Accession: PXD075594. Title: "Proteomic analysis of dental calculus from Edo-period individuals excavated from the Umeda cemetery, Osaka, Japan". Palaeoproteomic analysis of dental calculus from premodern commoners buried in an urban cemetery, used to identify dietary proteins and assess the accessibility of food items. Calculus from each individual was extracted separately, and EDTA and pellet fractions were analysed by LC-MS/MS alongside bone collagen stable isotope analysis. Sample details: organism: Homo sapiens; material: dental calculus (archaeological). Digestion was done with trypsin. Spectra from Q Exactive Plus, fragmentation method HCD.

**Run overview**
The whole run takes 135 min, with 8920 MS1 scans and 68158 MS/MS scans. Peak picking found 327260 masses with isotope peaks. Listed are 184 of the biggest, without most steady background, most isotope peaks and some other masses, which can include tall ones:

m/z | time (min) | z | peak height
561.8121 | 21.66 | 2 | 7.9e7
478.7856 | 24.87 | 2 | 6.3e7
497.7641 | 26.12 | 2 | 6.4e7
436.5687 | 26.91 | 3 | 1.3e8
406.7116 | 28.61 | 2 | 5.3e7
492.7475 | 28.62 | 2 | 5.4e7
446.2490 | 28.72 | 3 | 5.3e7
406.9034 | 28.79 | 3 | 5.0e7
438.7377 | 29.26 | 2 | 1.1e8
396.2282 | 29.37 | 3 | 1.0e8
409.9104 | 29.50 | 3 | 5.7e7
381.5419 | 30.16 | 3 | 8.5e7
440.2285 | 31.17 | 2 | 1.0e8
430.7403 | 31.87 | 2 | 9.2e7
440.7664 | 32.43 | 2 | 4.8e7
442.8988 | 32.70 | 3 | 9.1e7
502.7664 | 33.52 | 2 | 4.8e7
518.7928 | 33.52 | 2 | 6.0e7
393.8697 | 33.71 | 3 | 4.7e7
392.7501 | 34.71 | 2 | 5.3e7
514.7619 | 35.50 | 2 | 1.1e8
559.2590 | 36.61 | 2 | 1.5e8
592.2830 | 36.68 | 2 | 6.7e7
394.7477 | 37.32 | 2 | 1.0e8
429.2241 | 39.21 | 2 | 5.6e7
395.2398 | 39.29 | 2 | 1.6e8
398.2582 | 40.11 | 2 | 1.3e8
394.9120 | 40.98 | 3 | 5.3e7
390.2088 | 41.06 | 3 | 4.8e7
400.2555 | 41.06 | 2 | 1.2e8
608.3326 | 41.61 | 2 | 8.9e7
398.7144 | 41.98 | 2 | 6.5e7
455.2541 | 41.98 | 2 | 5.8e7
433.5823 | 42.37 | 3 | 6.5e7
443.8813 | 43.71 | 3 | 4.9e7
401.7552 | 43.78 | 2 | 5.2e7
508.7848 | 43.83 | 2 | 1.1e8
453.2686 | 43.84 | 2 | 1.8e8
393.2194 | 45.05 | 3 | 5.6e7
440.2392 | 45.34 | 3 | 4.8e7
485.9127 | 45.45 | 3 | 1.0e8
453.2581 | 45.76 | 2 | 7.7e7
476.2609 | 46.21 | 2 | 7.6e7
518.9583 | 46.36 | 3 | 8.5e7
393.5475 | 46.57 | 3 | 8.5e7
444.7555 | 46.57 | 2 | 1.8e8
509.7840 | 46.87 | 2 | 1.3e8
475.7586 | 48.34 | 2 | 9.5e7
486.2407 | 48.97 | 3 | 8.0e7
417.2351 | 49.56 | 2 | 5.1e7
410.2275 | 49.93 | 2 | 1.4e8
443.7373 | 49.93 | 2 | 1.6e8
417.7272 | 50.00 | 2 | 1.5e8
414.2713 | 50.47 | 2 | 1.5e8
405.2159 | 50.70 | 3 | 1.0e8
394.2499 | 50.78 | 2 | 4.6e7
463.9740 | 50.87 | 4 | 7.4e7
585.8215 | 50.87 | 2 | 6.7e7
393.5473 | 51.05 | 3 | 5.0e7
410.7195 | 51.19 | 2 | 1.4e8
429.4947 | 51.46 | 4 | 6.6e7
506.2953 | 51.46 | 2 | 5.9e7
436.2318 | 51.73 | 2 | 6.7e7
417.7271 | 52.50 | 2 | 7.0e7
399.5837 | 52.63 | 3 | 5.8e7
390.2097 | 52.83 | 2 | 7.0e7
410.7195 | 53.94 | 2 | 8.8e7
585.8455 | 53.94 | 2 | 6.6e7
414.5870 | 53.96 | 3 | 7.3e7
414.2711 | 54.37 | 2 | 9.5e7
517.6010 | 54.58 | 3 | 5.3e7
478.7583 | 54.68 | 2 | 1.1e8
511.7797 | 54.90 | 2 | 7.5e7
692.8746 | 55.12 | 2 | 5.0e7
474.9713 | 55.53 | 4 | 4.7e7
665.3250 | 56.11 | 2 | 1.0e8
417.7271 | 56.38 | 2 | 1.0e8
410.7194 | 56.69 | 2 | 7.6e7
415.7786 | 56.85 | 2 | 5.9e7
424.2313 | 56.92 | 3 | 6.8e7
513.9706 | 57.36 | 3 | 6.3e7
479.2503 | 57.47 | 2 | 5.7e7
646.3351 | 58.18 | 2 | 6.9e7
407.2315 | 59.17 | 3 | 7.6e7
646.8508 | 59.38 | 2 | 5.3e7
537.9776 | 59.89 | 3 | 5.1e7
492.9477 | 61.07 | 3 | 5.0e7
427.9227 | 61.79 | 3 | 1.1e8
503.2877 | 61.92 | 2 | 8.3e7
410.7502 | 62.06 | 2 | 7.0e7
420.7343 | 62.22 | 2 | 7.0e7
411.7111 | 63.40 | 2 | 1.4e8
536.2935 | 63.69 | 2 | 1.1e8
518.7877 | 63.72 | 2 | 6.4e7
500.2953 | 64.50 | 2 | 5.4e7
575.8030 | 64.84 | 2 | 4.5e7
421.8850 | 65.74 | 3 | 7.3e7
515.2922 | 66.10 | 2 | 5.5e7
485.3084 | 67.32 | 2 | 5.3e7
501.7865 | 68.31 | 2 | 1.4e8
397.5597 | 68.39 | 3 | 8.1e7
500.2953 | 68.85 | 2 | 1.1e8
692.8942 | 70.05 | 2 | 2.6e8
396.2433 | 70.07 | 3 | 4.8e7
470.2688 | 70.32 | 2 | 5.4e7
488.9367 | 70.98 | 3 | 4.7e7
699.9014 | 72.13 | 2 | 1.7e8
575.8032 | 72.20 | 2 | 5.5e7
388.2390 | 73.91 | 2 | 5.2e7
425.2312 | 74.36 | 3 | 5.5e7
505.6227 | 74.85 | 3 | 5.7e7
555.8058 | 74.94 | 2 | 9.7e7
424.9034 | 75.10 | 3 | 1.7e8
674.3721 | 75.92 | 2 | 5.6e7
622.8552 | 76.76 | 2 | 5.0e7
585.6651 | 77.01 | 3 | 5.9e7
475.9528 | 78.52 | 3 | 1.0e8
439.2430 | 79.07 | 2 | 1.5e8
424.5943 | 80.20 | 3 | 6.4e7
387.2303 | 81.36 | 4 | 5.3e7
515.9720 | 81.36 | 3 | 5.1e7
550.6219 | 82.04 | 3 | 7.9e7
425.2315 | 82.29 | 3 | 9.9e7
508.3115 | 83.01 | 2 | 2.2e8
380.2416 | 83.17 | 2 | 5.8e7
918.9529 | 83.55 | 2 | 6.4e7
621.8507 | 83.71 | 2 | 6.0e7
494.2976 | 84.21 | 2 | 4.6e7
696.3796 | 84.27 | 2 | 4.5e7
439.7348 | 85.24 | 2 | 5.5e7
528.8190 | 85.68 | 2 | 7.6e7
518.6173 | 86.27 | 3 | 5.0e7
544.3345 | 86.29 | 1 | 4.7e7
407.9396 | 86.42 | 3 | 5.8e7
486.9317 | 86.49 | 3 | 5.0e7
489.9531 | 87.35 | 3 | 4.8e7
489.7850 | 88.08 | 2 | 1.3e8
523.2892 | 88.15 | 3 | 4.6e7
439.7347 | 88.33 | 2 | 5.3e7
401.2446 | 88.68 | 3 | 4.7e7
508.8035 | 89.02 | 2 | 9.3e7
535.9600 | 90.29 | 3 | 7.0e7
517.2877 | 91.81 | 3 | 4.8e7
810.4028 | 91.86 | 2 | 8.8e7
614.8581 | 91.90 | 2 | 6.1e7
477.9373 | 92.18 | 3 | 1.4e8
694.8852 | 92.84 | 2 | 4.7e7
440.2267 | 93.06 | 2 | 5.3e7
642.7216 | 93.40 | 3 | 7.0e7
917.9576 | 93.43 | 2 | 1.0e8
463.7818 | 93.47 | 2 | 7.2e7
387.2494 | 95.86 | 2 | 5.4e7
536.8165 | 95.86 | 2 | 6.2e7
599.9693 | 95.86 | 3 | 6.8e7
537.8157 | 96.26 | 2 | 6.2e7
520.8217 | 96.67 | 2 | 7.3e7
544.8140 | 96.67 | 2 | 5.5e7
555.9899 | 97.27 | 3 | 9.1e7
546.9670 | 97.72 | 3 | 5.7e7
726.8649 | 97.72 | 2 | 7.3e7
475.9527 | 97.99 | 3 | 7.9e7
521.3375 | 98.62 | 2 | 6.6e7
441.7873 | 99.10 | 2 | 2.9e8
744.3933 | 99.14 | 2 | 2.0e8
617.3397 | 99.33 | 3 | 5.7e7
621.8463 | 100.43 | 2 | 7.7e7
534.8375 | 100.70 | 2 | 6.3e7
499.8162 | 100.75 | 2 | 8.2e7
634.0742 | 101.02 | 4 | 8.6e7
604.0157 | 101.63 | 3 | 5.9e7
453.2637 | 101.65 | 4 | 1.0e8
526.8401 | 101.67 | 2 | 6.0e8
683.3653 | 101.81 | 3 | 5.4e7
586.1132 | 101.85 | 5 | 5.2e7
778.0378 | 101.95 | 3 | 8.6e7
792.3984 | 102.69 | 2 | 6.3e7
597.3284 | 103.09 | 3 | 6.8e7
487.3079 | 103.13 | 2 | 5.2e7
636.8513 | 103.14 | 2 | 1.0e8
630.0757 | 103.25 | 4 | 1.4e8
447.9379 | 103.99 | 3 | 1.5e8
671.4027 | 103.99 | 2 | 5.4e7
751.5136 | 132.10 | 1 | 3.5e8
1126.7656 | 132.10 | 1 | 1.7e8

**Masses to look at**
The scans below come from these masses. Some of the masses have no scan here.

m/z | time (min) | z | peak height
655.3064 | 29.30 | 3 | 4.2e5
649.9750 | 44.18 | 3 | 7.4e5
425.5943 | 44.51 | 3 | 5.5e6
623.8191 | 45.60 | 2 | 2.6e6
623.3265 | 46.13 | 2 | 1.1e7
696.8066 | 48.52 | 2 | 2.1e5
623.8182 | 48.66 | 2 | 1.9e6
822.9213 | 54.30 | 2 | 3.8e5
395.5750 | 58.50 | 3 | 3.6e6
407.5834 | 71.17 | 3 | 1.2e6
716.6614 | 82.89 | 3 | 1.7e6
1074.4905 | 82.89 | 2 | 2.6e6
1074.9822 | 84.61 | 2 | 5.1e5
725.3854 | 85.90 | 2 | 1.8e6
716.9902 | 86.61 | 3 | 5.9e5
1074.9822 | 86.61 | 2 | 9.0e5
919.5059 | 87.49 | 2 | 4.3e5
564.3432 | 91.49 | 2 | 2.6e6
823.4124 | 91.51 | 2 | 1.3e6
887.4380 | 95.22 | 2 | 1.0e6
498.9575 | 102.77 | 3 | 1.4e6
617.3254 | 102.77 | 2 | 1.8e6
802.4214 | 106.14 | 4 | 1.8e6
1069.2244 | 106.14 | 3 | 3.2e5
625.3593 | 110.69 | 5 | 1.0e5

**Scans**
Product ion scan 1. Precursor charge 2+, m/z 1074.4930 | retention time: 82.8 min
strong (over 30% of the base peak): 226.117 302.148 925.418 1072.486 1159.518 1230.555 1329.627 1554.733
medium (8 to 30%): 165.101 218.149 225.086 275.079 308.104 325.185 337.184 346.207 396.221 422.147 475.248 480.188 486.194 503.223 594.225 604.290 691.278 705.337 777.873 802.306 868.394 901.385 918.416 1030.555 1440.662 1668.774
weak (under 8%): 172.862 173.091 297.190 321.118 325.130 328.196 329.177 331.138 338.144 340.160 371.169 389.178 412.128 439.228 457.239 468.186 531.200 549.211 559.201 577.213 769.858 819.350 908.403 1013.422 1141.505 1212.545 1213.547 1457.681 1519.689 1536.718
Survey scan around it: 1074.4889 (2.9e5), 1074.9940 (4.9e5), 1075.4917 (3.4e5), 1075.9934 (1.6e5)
Ranking:
  ATFC(+57.02)NPQVASFGYTEEQAK (prob. 99%)
Fragment annotation: b2+ (173.091); y2+ (218.149); internal PQ (226.117); internal C(+57.02)N (275.079); b3-H2O+ (302.148); internal FC(+57.02) (308.104); internal PQV (325.185); y3-H2O+ (328.196); y3-NH3+ (329.177); internal NPQ (340.160); y3+ (346.207); internal PQVA (396.221); internal FC(+57.02)N (422.147); internal NPQV (439.228); y4-H2O+ (457.239); y4+ (475.248); b4+ (480.188); b5+ (594.225); y5+ (604.290); b6+ (691.278); y6+ (705.337); y14++ (777.873); b7-NH3+ (802.306); y7+ (868.394); b8-NH3+ (901.385); y8-NH3+ (908.403); b8+ (918.416); y8+ (925.418); y9+ (1072.486); y10-H2O+ (1141.505); y10+ (1159.518); y11-H2O+ (1212.545); y11-H2O+ M+1 (1213.547); y11+ (1230.555); y12+ (1329.627); y13-NH3+ (1440.662); y13+ (1457.681); y14-H2O+ (1536.718); y14+ (1554.733); y15+ (1668.774)

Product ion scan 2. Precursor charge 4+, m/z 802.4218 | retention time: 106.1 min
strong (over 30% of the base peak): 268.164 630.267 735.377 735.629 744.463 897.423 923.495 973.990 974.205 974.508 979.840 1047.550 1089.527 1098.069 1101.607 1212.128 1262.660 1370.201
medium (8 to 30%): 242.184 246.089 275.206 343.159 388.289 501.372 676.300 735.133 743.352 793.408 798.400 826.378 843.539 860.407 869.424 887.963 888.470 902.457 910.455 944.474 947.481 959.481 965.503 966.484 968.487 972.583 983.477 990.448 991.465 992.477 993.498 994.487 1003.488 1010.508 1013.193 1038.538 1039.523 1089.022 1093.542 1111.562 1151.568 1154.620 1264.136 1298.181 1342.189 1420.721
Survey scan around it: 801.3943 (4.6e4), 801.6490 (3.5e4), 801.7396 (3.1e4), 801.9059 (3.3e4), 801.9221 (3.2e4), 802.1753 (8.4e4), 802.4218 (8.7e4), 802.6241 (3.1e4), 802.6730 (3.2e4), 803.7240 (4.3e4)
Ranking:
  APVPTGSATDLTFTASRETTVEEVNEILKK as its M+2 isotope (prob. 99%)
Fragment annotation: internal LK (242.184); b3+ (268.164); y2+ (275.206); internal EVN (343.159); y3+ (388.289); y4+ (501.372); y6+ (744.463); y15++ (887.963); y15++ M+1 (888.470); b10+ (897.423); y16++ (923.495); y26+++ (947.481); y17-NH3++ (965.503); y27+++ (979.840); b20-NH3++ (994.487); b11+ (1010.508); y18-H2O++ (1038.538); y18++ (1047.550); b12-H2O+ (1093.542); y19++ (1098.069); y9+ (1101.607); b12+ (1111.562); y20++ (1154.620); y21++ (1212.128); y22++ (1262.660); y23++ (1298.181); y25++ (1370.201); y26++ (1420.721)

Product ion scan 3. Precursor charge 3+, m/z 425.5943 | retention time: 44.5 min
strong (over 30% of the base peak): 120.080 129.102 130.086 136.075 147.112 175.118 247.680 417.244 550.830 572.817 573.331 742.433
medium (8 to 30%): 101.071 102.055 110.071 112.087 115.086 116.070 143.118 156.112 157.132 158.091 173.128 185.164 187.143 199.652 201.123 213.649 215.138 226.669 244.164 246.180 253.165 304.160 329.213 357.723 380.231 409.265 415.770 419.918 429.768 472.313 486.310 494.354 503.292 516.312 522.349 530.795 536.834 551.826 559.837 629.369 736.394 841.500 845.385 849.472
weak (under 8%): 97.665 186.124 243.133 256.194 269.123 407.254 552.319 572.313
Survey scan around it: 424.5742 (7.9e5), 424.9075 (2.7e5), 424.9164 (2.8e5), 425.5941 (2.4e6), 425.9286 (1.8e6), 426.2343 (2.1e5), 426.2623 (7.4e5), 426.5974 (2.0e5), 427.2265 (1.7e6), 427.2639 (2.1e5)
Ranking:
  IRRIYGVLER (prob. 99%)
Fragment annotation: imm(E) (102.055); imm(R-NH3) (112.087); imm(Y) (136.075); y1-NH3+ (158.091); y1+ (175.118); b3++ (213.649); internal LE-CO (215.138); internal LE (243.133); b2-NH3+ (253.165); y2+ (304.160); b6++ (380.231); b3-NH3+ (409.265); y3+ (417.244); precursor-NH3+++ (419.918); b7++ (429.768); b8++ (486.310); y8++ (503.292); y4+ (516.312); b4-NH3+ (522.349); b9++ (550.830); y5+ (573.331); y6+ (736.394); b6-NH3+ (742.433); b7-NH3+ (841.500); y7+ (849.472)

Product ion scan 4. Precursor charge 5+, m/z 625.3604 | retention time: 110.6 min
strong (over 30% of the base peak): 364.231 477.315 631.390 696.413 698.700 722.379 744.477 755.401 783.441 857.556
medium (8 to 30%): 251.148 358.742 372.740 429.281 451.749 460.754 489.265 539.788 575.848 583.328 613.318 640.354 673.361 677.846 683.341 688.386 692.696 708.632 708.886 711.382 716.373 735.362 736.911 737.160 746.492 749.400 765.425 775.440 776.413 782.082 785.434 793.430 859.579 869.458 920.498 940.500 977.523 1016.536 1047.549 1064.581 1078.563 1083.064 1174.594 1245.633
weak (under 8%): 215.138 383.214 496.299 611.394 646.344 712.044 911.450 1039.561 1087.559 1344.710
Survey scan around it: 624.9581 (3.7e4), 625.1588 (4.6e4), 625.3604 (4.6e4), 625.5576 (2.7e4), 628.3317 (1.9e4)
Ranking:
  ILHIPGLLVAGTC(+57.02)VRVPVFTGHSLSIHAR as its M+2 isotope (prob. 99%)
Fragment annotation: internal LH (251.148); b3+ (364.231); b7++ (372.740); y3+ (383.214); b8++ (429.281); y8-H2O++ (451.749); y8++ (460.754); b4+ (477.315); y9++ (489.265); y4+ (496.299); y10++ (539.788); y5+ (583.328); y11++ (613.318); b6+ (631.390); y6+ (696.413); y19+++ (698.700); y13++ (711.382); y20+++ (722.379); b7+ (744.477); y21+++ (755.401); y7-H2O+ (765.425); y7+ (783.441); b8+ (857.556); y8+ (920.498); y9+ (977.523); y19++ (1047.549); y10+ (1078.563); y20++ (1083.064)

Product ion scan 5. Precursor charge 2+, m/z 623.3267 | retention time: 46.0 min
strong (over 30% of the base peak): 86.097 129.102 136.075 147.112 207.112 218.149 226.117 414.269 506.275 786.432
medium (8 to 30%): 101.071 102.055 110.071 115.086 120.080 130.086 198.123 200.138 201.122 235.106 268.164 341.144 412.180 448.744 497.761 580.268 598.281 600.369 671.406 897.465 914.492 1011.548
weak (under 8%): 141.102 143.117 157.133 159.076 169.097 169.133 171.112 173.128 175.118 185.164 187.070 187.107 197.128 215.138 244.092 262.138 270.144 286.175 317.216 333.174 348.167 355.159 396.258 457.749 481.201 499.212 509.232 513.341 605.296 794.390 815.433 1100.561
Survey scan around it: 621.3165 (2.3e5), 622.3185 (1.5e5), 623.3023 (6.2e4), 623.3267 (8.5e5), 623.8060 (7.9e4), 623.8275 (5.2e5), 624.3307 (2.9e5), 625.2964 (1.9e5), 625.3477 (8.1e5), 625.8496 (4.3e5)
Ranking:
  YAPQDASVPVAK (prob. 99%)
Fragment annotation: imm(Q) (101.071); y1-H2O+ (129.102); y1-NH3+ (130.086); imm(Y) (136.075); internal AP-CO (141.102); internal VA-CO (143.117); y1+ (147.112); internal AS (159.076); internal AP (169.097); internal VP-CO (169.133); internal VA (171.112); internal DA (187.070); internal SV (187.107); internal VP (197.128); internal PQ-CO (198.123); y2-H2O+ (200.138); y2-NH3+ (201.122); a2+ (207.112); y2+ (218.149); internal PQ (226.117); b2+ (235.106); internal QD (244.092); internal PVA (268.164); y3+ (317.216); internal PQD (341.144); y4-H2O+ (396.258); internal APQD (412.180); y4+ (414.269); y9-H2O++ (448.744); y9++ (457.749); y10-NH3++ (497.761); internal PQDAS (499.212); y10++ (506.275); y5+ (513.341); internal PQDASV (598.281); y6+ (600.369); y7+ (671.406); y8+ (786.432); y9-NH3+ (897.465); y9+ (914.492); y10+ (1011.548)

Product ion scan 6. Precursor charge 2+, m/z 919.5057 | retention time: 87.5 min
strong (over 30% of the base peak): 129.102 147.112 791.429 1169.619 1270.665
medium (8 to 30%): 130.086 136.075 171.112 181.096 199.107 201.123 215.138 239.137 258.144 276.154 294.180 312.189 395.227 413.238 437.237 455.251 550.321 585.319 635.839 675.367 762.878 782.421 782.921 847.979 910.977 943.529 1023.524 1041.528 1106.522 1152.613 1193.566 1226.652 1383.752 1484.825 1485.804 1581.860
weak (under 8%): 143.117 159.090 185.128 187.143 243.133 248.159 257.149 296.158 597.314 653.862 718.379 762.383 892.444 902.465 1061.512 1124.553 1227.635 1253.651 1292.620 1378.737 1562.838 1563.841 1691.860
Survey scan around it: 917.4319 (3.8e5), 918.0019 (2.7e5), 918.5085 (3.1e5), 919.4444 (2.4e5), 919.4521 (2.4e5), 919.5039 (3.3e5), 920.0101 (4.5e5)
Ranking:
  (+42.01)-TLPTLTPEQRAQALEK (prob. 99%)
Fragment annotation: y1-H2O+ (129.102); y1-NH3+ (130.086); y1+ (147.112); internal PT-CO (171.112); internal PT-H2O (181.096); internal AL (185.128); internal TL-CO (187.143); internal PT (199.107); internal TL (215.138); b2-H2O+ (239.137); internal LE (243.133); b2+ (257.149); y2-H2O+ (258.144); y2+ (276.154); internal LPT-H2O (294.180); internal LPT (312.189); internal PTLT (413.238); b4-H2O+ (437.237); b4+ (455.251); b5-H2O+ (550.321); y10++ (585.319); y11++ (635.839); y14-H2O++ (782.421); y14-NH3++ (782.921); y14++ (791.429); y15++ (847.979); precursor-NH3++ (910.977); y8+ (943.529); b9+ (1023.524); y10-NH3+ (1152.613); y10+ (1169.619); y11-NH3+ (1253.651); y11+ (1270.665); b12+ (1378.737); y12+ (1383.752); y13+ (1484.825); b14+ (1562.838); y14-H2O+ (1563.841); y14+ (1581.860)

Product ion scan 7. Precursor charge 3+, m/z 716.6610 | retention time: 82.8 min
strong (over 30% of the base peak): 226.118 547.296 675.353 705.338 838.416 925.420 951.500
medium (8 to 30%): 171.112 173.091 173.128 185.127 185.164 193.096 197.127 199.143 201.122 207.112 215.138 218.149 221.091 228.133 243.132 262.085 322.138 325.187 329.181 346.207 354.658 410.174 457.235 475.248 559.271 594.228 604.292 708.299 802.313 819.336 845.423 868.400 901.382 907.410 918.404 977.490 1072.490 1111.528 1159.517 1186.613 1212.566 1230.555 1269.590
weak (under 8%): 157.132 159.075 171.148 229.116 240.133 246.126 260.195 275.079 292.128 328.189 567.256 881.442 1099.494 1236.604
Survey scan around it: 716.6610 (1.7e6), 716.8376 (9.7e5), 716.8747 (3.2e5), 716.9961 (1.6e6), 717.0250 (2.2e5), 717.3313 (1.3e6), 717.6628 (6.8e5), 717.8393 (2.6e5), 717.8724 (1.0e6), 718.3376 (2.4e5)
Same neutral mass as scan 1, at another charge and at about the same time. Shared peaks include scan 1's y4+, y5+, y6+, y7+, y8+, y9+, y10+ and y11+.
Ranking:
  ATFC(+57.02)NPQVASFGYTEEQAK (prob. 99%)
Fragment annotation: b2+ (173.091); y2-NH3+ (201.122); y2+ (218.149); internal SFG (292.128); internal GYT (322.138); internal PQV (325.187); y3-NH3+ (329.181); y3+ (346.207); y4-H2O+ (457.235); y4+ (475.248); b5+ (594.228); y5+ (604.292); y6+ (705.338); b7-NH3+ (802.313); b7+ (819.336); y7+ (868.400); b8-NH3+ (901.382); y8-H2O+ (907.410); b8+ (918.404); y8+ (925.420); y9+ (1072.490); y10+ (1159.517); y11+ (1230.555)

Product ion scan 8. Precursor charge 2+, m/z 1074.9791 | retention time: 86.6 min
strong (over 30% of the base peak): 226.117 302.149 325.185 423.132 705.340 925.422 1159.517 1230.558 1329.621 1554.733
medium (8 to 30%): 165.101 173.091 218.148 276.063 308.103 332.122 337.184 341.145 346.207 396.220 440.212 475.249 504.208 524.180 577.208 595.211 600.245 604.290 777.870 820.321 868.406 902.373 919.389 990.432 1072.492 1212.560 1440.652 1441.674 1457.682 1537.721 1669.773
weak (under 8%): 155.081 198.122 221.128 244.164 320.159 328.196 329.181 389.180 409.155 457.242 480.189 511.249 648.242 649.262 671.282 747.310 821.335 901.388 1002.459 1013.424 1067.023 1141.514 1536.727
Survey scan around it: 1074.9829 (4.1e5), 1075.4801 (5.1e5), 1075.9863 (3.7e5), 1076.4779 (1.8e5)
Against scan 1, the neutral mass is about 0.97 Da heavier. Shared peaks include that scan's y8+, y9+, y10+, y11+, y12+, y13+, y14+ and y14++. Shifted by that mass: that scan's b5+ to 595.211, b8+ to 919.389, y15+ to 1669.773.
Ranking:
  ATFC(+57.02)N(+0.98)PQVASFGYTEEQAK (prob. 99%)
Fragment annotation: b2-H2O+ (155.081); b2+ (173.091); internal PQ-CO (198.122); y2+ (218.148); internal PQ (226.117); internal C(+57.02)N(+0.98) (276.063); b3-H2O+ (302.149); internal FC(+57.02) (308.103); b3+ (320.159); internal PQV (325.185); y3-H2O+ (328.196); y3-NH3+ (329.181); internal N(+0.98)PQ (341.145); y3+ (346.207); internal PQVA (396.220); internal TFC(+57.02) (409.155); internal FC(+57.02)N(+0.98) (423.132); internal N(+0.98)PQV (440.212); y4-H2O+ (457.242); y4+ (475.249); b4+ (480.189); internal TFC(+57.02)N(+0.98) (524.180); b5-H2O+ (577.208); b5+ (595.211); y5+ (604.290); y6+ (705.340); y14++ (777.870); b7+ (820.321); y7+ (868.406); b8-H2O+ (901.388); b8-NH3+ (902.373); b8+ (919.389); y8+ (925.422); b9+ (990.432); y9+ (1072.492); y10-H2O+ (1141.514); y10+ (1159.517); y11-H2O+ (1212.560); y11+ (1230.558); y12+ (1329.621); y13-NH3+ (1440.652); y13+ (1457.682); y14-H2O+ (1536.727); y14-NH3+ (1537.721); y14+ (1554.733); y15+ (1669.773)

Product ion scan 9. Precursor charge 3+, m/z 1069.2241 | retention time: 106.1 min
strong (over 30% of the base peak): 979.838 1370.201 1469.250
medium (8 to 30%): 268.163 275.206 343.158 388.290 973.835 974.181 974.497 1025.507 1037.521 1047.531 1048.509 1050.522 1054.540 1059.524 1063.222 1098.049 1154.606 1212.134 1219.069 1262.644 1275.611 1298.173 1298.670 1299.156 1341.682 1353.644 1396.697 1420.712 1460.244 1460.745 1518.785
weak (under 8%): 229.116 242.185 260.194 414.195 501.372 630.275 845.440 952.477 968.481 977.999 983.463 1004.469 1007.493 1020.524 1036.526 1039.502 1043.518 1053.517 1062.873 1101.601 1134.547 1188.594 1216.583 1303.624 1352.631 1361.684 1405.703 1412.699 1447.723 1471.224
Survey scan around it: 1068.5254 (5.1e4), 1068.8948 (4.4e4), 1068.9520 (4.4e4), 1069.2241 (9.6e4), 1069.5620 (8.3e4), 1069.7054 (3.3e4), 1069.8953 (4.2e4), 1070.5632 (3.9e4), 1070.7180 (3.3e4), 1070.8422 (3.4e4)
Ranking:
  APVPTGSATDLTFTASRETTVEEVNEILKK as its M+1 isotope (prob. 90%)
Fragment annotation: internal DL (229.116); internal LK (242.185); b3+ (268.163); y2+ (275.206); internal EVN (343.158); y3+ (388.290); internal PTGSA (414.195); y4+ (501.372); b19++ (952.477); y27+++ (979.838); b21-H2O++ (1043.518); y18++ (1047.531); precursor-H2O+++ (1062.873); precursor-NH3+++ (1063.222); y9+ (1101.601); y20++ (1154.606); y21++ (1212.134); y22++ (1262.644); y23++ (1298.173); y23++ M+1 (1298.670); y24++ (1341.682); b26++ (1352.631); y25-NH3++ (1361.684); y25++ (1370.201); b15-H2O+ (1412.699); y26++ (1420.712); y27-H2O++ (1460.244); y27-NH3++ (1460.745); y27++ (1469.250); y28++ (1518.785)

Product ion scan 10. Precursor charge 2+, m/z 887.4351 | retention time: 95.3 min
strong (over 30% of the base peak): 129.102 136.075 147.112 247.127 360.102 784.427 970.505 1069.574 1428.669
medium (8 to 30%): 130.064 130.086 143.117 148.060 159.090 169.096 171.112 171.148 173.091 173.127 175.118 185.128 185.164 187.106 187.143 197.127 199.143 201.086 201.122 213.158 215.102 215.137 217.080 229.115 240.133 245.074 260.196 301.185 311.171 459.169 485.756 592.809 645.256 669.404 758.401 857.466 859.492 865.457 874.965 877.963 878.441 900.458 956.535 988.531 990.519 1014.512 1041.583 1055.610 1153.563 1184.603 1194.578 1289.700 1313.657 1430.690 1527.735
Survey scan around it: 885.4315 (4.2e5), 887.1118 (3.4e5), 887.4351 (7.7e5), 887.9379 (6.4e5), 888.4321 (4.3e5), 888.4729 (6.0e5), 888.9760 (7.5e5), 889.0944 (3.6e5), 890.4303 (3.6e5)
Ranking:
  AVQRTLDWVDEDVVE (prob. 99%)
Fragment annotation: a2+ (143.117); y1+ (148.060); imm(W) (159.090); b2+ (171.112); internal VV-CO (171.148); internal VD-CO (187.106); internal TL-CO (187.143); internal TL-H2O (197.127); internal VV (199.143); internal VD (215.102); internal TL (215.137); internal DE-CO (217.080); y2-H2O+ (229.115); internal DE (245.074); y2+ (247.127); internal DED (360.102); internal VDED (459.169); b8++ (485.756); b10++ (592.809); b6+ (669.404); b7+ (784.427); b8+ (970.505); a9+ (1041.583); b9+ (1069.574); b10+ (1184.603); b12+ (1428.669); b13+ (1527.735)

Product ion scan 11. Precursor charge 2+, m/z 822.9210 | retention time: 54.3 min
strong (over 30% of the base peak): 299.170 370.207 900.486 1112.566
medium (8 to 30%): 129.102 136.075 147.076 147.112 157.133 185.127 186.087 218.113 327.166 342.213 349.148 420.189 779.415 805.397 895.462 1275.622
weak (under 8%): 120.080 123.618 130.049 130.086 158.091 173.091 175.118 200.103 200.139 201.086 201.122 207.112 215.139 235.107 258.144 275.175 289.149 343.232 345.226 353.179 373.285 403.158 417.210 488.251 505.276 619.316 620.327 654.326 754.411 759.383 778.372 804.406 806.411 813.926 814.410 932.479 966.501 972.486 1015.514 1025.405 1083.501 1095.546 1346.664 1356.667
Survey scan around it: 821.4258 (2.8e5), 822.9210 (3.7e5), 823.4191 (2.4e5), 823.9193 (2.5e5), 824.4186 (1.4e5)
Ranking: not identified

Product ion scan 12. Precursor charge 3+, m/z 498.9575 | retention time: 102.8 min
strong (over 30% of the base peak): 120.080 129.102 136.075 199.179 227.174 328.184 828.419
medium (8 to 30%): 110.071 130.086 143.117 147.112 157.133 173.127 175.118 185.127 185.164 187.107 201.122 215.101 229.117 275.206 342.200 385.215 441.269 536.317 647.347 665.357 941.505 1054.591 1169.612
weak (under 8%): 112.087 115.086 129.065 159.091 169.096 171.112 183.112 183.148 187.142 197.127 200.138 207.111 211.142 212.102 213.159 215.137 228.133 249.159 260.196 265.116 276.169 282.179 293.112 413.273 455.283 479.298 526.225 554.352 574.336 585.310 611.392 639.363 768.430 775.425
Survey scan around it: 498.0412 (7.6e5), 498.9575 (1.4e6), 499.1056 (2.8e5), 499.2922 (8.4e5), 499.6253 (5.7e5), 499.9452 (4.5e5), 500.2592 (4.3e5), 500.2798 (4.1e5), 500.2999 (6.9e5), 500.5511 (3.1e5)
Ranking:
  LIVDLIYEGGFKK (prob. 99%)
Fragment annotation: imm(F) (120.080); y1-H2O+ (129.102); y1-NH3+ (130.086); imm(Y) (136.075); y1+ (147.112); internal IV-CO (185.164); internal VD-CO (187.107); a2+ (199.179); internal DL-CO (201.122); internal IV (213.159); internal VD (215.101); b2+ (227.174); internal DL (229.117); internal YE-CO (265.116); y2+ (275.206); internal FK (276.169); internal YE (293.112); internal IVD (328.184); internal DLI (342.200); a4+ (413.273); b4+ (441.269); y4+ (479.298); y5+ (536.317); b5+ (554.352); y10++ (585.310); y6-H2O+ (647.347); y6+ (665.357); y7+ (828.419); y8+ (941.505); y9+ (1054.591); y10+ (1169.612)

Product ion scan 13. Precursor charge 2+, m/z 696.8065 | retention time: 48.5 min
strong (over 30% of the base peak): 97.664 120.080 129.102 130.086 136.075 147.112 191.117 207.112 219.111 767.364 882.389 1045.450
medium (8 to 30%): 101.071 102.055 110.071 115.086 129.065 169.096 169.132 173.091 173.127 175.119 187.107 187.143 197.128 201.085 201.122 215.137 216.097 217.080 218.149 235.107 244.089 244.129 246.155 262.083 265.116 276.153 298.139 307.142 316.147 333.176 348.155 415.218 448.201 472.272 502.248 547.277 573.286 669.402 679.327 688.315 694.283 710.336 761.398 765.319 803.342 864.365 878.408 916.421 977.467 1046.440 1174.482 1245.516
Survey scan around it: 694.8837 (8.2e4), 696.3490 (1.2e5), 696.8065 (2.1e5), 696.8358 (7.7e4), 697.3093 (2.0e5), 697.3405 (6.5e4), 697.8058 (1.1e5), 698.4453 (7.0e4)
Ranking:
  FAEYDGYTAEAR (prob. 99%)
Fragment annotation: imm(E) (102.055); imm(F) (120.080); imm(Y) (136.075); internal TA (173.091); y1+ (175.119); a2+ (191.117); internal AE (201.085); b2+ (219.111); y2+ (246.155); internal YT (265.116); b3+ (348.155); y5+ (547.277); y6+ (710.336); y7+ (767.364); y8-H2O+ (864.365); y8+ (882.389); y9+ (1045.450); y10+ (1174.482); y11+ (1245.516)

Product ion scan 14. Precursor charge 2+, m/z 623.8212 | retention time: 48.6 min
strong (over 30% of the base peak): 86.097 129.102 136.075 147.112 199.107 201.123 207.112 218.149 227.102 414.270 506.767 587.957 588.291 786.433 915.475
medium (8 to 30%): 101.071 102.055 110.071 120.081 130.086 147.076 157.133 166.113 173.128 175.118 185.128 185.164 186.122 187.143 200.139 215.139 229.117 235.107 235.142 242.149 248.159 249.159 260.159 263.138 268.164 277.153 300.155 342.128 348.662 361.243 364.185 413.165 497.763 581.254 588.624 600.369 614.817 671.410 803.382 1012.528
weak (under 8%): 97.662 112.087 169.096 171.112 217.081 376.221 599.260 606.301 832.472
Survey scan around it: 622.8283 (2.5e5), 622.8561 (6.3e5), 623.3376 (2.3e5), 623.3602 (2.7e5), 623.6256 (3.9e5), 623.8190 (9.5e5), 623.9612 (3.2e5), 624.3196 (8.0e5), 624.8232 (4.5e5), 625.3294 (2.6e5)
Compared with scan 5, this peptide measures about 0.99 Da heavier. Recurring here: scan 5's b2+, y1+, y2+, y4+, y6+, y7+ and y8+. Shifted by that mass, divided by the ion's charge: scan 5's y9+ to 915.475, y10+ to 1012.528, y10++ to 506.767.
Ranking:
  YAPQ(+0.98)DASVPVAK (prob. 99%)
Fragment annotation: y1-H2O+ (129.102); y1-NH3+ (130.086); imm(Y) (136.075); y1+ (147.112); y2-H2O+ (200.139); y2-NH3+ (201.123); a2+ (207.112); y2+ (218.149); b2+ (235.107); internal PVA (268.164); internal PQ(+0.98)D (342.128); internal APQ(+0.98)D (413.165); y4+ (414.270); y10-H2O++ (497.763); y10++ (506.767); y6+ (600.369); precursor-H2O++ (614.817); y7+ (671.410); y8+ (786.433); y9+ (915.475); y10+ (1012.528)

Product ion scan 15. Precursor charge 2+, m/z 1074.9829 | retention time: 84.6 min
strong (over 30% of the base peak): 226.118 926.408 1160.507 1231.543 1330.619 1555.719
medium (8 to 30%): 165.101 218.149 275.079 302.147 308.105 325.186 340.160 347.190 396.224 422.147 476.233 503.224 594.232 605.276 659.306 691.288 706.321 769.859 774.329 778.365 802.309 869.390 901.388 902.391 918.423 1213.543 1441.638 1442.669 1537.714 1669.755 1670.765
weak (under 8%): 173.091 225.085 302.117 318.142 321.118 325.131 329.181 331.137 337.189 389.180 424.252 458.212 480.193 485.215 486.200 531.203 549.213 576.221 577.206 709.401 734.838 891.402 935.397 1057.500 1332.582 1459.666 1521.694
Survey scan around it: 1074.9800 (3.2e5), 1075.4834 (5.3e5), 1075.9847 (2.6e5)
The same precursor as scan 8, but 2 min earlier. A modification may sit on another residue here, which would move the fragments between the two sites. The peaks in common include that scan's b2+, b4+, y2+ and y15+.
Ranking:
  ATFC(+57.02)NPQVASFGYTEEQ(+0.98)AK (prob. 99%)
Fragment annotation: b2+ (173.091); y2+ (218.149); internal PQ (226.118); internal C(+57.02)N (275.079); b3-H2O+ (302.147); internal FC(+57.02) (308.105); internal PQV (325.186); y3-H2O+ (329.181); internal NPQ (340.160); y3+ (347.190); internal PQVA (396.224); internal FC(+57.02)N (422.147); y4+ (476.233); b4+ (480.193); b5-H2O+ (576.221); b5-NH3+ (577.206); b5+ (594.232); y5+ (605.276); b6+ (691.288); y6+ (706.321); y14-NH3++ (769.859); y14++ (778.365); b7-NH3+ (802.309); y7+ (869.390); b8-NH3+ (901.388); b8+ (918.423); y8+ (926.408); y10+ (1160.507); y11-H2O+ (1213.543); y11+ (1231.543); y12+ (1330.619); y13-NH3+ (1441.638); y14-H2O+ (1537.714); y14+ (1555.719); y15+ (1669.755); y15+ M+1 (1670.765)

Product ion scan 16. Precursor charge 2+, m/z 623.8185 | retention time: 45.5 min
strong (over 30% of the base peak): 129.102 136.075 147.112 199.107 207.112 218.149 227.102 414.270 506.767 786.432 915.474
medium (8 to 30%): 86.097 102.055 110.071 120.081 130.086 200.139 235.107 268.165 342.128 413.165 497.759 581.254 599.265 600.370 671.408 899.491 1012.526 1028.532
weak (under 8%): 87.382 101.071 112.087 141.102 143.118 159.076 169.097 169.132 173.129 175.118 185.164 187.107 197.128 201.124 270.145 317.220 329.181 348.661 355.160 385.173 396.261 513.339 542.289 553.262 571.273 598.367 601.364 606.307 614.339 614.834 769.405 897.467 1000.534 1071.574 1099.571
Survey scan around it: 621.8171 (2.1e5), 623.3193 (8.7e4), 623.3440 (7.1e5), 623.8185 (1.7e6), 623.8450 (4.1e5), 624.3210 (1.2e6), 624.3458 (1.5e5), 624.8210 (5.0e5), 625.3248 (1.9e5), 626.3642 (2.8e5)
Same precursor as scan 14, but 3 min earlier. Shared peaks include scan 14's y2+, y4+, y6+, y7+, y8+, y9+, y10+ and y10++.
Ranking:
  YAPQ(+0.98)DASVPVAK (prob. 99%)
Fragment annotation: y1-H2O+ (129.102); y1-NH3+ (130.086); imm(Y) (136.075); internal AP-CO (141.102); y1+ (147.112); internal AS (159.076); internal AP (169.097); internal VP-CO (169.132); internal SV (187.107); internal VP (197.128); internal PQ(+0.98)-CO (199.107); y2-H2O+ (200.139); y2-NH3+ (201.124); a2+ (207.112); y2+ (218.149); internal PQ(+0.98) (227.102); b2+ (235.107); internal PVA (268.165); y3+ (317.220); internal PQ(+0.98)D (342.128); y4-H2O+ (396.261); internal APQ(+0.98)D (413.165); y4+ (414.270); y10-H2O++ (497.759); y10++ (506.767); y5+ (513.339); y11++ (542.289); internal PQ(+0.98)DASV (599.265); y6+ (600.370); y7+ (671.408); y8-NH3+ (769.405); y8+ (786.432); y9-H2O+ (897.467); y9+ (915.474); y10+ (1012.526)

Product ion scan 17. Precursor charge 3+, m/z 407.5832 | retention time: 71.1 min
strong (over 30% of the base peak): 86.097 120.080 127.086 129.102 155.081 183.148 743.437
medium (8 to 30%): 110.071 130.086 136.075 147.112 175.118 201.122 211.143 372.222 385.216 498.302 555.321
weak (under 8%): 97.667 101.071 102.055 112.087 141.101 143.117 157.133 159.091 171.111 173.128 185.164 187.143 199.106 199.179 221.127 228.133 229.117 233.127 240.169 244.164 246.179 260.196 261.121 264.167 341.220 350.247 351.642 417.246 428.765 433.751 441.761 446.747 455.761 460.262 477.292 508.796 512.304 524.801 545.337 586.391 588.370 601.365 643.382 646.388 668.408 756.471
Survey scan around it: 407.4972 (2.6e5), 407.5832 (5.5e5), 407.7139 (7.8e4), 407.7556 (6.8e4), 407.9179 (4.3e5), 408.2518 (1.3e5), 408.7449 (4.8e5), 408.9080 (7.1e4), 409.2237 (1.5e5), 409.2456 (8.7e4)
Ranking:
  GPIPLPTKIER (prob. 99%)
Fragment annotation: imm(L/I) (86.097); imm(E) (102.055); imm(R-NH3) (112.087); a2+ (127.086); b2+ (155.081); internal PT-CO (171.111); y1+ (175.118); internal PI-CO (183.148); internal PT (199.106); internal PI (211.143); a3+ (240.169); y4-H2O++ (264.167); y6++ (372.222); y3+ (417.246); y7++ (428.765); y8++ (477.292); y4+ (545.337); y5+ (646.388); y6+ (743.437)

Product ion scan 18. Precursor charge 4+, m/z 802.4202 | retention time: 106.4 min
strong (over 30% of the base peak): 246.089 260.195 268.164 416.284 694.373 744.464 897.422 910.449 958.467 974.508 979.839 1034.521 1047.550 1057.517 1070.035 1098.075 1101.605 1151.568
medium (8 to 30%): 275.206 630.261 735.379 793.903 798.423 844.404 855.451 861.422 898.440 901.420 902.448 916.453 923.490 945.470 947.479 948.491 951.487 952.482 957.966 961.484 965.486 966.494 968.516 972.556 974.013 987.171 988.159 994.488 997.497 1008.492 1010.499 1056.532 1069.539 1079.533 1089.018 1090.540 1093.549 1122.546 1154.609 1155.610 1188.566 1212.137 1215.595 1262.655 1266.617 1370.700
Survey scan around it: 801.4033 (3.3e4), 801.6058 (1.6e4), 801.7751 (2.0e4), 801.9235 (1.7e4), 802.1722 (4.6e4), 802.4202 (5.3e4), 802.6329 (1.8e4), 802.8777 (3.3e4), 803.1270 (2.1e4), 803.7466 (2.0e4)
Ranking:
  APVPTGSATDLTFTASRETTVEEVNEILKK as its M+2 isotope (prob. 90%)
Fragment annotation: b3+ (268.164); y2+ (275.206); y6+ (744.464); b10+ (897.422); y16++ (923.490); y26+++ (947.479); b19++ (952.482); y17-NH3++ (965.486); y8+ (972.556); y17++ (974.013); y17++ M+1 (974.508); y27+++ (979.839); b20-NH3++ (994.488); b11+ (1010.499); y18++ (1047.550); b12-H2O+ (1093.549); y19++ (1098.075); y9+ (1101.605); y20++ (1154.609); y21++ (1212.137); y22++ (1262.655)

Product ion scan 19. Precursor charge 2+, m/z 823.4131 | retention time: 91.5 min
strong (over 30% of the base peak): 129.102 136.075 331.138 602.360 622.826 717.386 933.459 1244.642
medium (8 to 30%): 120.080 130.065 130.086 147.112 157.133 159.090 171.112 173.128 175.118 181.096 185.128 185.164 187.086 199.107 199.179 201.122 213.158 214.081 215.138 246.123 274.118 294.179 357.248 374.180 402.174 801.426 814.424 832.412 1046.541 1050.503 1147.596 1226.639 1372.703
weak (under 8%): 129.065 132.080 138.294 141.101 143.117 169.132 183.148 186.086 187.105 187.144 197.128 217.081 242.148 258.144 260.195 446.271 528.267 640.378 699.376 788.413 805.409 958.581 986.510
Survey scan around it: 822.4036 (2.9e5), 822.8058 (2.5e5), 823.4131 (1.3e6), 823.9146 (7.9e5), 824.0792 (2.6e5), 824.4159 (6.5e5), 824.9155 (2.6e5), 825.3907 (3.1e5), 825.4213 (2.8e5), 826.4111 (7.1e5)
Ranking:
  SWGAPTITN(+0.98)DGVSIAR (prob. 99%)
Fragment annotation: internal GA (129.065); internal IA-CO (157.133); imm(W) (159.090); internal PT-CO (171.112); internal SI-CO (173.128); y1+ (175.118); internal PT-H2O (181.096); internal IA (185.128); internal VS (187.105); internal TI-CO (187.144); internal TI-H2O (197.128); internal PT (199.107); internal SI (201.122); internal TI (215.138); internal TN(+0.98) (217.081); a2+ (246.123); b2+ (274.118); b3+ (331.138); a4+ (374.180); b4+ (402.174); y4+ (446.271); internal PTITN(+0.98) (528.267); y6+ (602.360); y12++ (622.826); y7-H2O+ (699.376); y7+ (717.386); y8+ (832.412); y9+ (933.459); y10+ (1046.541); y11+ (1147.596); y12-H2O+ (1226.639); y12+ (1244.642); y14+ (1372.703)

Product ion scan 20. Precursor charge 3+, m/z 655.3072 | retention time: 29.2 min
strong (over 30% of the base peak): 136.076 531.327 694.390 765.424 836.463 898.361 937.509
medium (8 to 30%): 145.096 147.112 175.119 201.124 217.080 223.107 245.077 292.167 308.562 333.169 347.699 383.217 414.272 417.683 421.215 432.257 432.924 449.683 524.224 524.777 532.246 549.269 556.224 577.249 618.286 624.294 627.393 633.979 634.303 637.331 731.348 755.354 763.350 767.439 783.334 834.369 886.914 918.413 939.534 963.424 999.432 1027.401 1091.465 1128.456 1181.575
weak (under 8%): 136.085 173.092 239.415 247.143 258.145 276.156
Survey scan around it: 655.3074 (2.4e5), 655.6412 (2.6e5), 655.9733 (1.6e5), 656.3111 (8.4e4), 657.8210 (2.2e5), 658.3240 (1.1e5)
Ranking:
  KYEQSM(+15.99)DETAAYVREK (prob. 99%)
Fragment annotation: imm(Y) (136.076); internal TA-CO (145.096); y1+ (147.112); internal TA (173.092); internal DE-CO (217.080); internal DE (245.077); y2-H2O+ (258.145); y2+ (276.156); b2+ (292.167); y5++ (347.699); y6++ (383.217); b3+ (421.215); y3+ (432.257); b7++ (449.683); y9-H2O++ (524.777); y4+ (531.327); b4-NH3+ (532.246); b4+ (549.269); b9-NH3++ (556.224); b5-H2O+ (618.286); precursor-CH4SO+++ (633.979); y5+ (694.390); y13-H2O++ (763.350); y6+ (765.424); b6+ (783.334); b7-CH4SO+ (834.369); y7+ (836.463); b7+ (898.361); y15++ (918.413); y8+ (937.509); b8+ (1027.401); b9+ (1128.456); y10+ (1181.575)

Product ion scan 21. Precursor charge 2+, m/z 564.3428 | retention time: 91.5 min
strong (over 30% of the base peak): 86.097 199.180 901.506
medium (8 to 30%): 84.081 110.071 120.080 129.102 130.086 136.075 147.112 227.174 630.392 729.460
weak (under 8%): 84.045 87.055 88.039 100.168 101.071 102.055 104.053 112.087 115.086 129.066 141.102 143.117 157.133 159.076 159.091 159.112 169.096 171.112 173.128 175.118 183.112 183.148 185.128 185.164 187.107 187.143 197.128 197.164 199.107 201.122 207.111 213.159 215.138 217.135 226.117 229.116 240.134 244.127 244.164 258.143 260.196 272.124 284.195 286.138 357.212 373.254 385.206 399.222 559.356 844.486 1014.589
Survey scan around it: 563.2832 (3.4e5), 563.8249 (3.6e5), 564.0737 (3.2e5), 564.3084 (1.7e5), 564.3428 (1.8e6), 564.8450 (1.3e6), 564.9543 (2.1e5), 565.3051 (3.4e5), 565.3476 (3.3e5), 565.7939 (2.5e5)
Ranking:
  LLGDVASVVVR (prob. 99%)
Fragment annotation: imm(L/I) (86.097); imm(D) (88.039); imm(R-NH3) (112.087); internal LG-CO (143.117); internal AS (159.076); internal SV-CO (159.112); internal SV-H2O (169.096); internal LG (171.112); y1+ (175.118); internal SV (187.107); a2+ (199.180); b2+ (227.174); internal VAS-H2O (240.134); internal VAS (258.143); internal GDV (272.124); b3+ (284.195); internal LGD (286.138); internal VASV (357.212); y3+ (373.254); internal LGDV (385.206); b4+ (399.222); y5+ (559.356); y6+ (630.392); y7+ (729.460); y8+ (844.486); y9+ (901.506); y10+ (1014.589)

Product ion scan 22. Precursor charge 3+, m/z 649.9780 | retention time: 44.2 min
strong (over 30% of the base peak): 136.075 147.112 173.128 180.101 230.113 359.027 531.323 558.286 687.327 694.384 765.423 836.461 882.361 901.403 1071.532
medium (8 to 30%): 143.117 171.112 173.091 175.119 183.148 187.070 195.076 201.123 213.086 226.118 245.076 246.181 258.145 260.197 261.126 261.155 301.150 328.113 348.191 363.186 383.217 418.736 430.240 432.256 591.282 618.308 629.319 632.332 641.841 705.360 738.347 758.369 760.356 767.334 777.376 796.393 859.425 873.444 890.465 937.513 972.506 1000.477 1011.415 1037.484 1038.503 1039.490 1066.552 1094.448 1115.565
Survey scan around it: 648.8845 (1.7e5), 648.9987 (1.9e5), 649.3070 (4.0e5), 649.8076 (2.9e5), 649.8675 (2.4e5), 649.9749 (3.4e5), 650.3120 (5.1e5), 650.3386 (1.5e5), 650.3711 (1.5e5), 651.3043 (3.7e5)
Relative to scan 20, the neutral mass is about 15.99 Da lighter. Recurring here: scan 20's y1+, y3+, y4+, y5+, y6+, y6++, y7+ and y8+. Moved by the same mass: scan 20's b6+ to 767.334, b7+ to 882.361, b8+ to 1011.415.
Ranking:
  KYEQSMDETAAYVREK (prob. 99%)
Fragment annotation: imm(Y) (136.075); y1+ (147.112); y2-H2O+ (258.145); y6++ (383.217); y7++ (418.736); y3+ (432.256); y4+ (531.323); y5+ (694.384); y6+ (765.423); b6+ (767.334); y7+ (836.461); b7+ (882.361); b15++ (901.403); y8+ (937.513); b8+ (1011.415); y9+ (1066.552); b9-H2O+ (1094.448)

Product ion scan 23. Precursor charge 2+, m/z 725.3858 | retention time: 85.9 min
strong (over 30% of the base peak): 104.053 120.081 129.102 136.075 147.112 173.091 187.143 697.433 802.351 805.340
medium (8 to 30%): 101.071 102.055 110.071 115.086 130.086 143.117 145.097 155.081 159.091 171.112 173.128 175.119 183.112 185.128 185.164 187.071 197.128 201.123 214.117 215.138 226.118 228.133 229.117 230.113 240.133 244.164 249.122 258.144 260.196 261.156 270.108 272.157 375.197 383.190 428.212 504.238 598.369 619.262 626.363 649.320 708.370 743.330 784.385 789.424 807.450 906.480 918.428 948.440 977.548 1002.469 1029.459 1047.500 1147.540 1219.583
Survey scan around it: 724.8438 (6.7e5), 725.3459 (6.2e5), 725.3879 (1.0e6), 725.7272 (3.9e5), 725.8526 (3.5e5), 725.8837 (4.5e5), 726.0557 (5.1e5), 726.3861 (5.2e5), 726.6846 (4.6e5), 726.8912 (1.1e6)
Ranking: none found

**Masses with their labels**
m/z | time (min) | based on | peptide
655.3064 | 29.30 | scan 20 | KYEQSM(+15.99)DETAAYVREK
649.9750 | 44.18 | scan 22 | KYEQSMDETAAYVREK
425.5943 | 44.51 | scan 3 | IRRIYGVLER
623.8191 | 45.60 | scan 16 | YAPQ(+0.98)DASVPVAK
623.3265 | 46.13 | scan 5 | YAPQDASVPVAK
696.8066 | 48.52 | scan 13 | FAEYDGYTAEAR
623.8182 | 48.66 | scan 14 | YAPQ(+0.98)DASVPVAK
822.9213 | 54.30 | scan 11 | not assigned
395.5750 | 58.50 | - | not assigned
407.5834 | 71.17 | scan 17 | GPIPLPTKIER
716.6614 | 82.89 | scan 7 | ATFC(+57.02)NPQVASFGYTEEQAK
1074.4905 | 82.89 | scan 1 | ATFC(+57.02)NPQVASFGYTEEQAK
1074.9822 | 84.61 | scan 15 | ATFC(+57.02)NPQVASFGYTEEQ(+0.98)AK
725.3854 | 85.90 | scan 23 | not assigned
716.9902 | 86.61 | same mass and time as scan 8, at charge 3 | ATFC(+57.02)N(+0.98)PQVASFGYTEEQAK
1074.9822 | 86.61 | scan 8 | ATFC(+57.02)N(+0.98)PQVASFGYTEEQAK
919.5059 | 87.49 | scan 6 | (+42.01)-TLPTLTPEQRAQALEK
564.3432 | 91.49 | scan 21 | LLGDVASVVVR
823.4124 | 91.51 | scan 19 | SWGAPTITN(+0.98)DGVSIAR
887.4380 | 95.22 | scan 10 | AVQRTLDWVDEDVVE
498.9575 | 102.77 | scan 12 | LIVDLIYEGGFKK
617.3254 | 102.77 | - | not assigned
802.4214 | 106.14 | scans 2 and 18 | APVPTGSATDLTFTASRETTVEEVNEILKK as its M+2 isotope
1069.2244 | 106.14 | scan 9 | APVPTGSATDLTFTASRETTVEEVNEILKK as its M+1 isotope
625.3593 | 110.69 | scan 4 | ILHIPGLLVAGTC(+57.02)VRVPVFTGHSLSIHAR as its M+2 isotope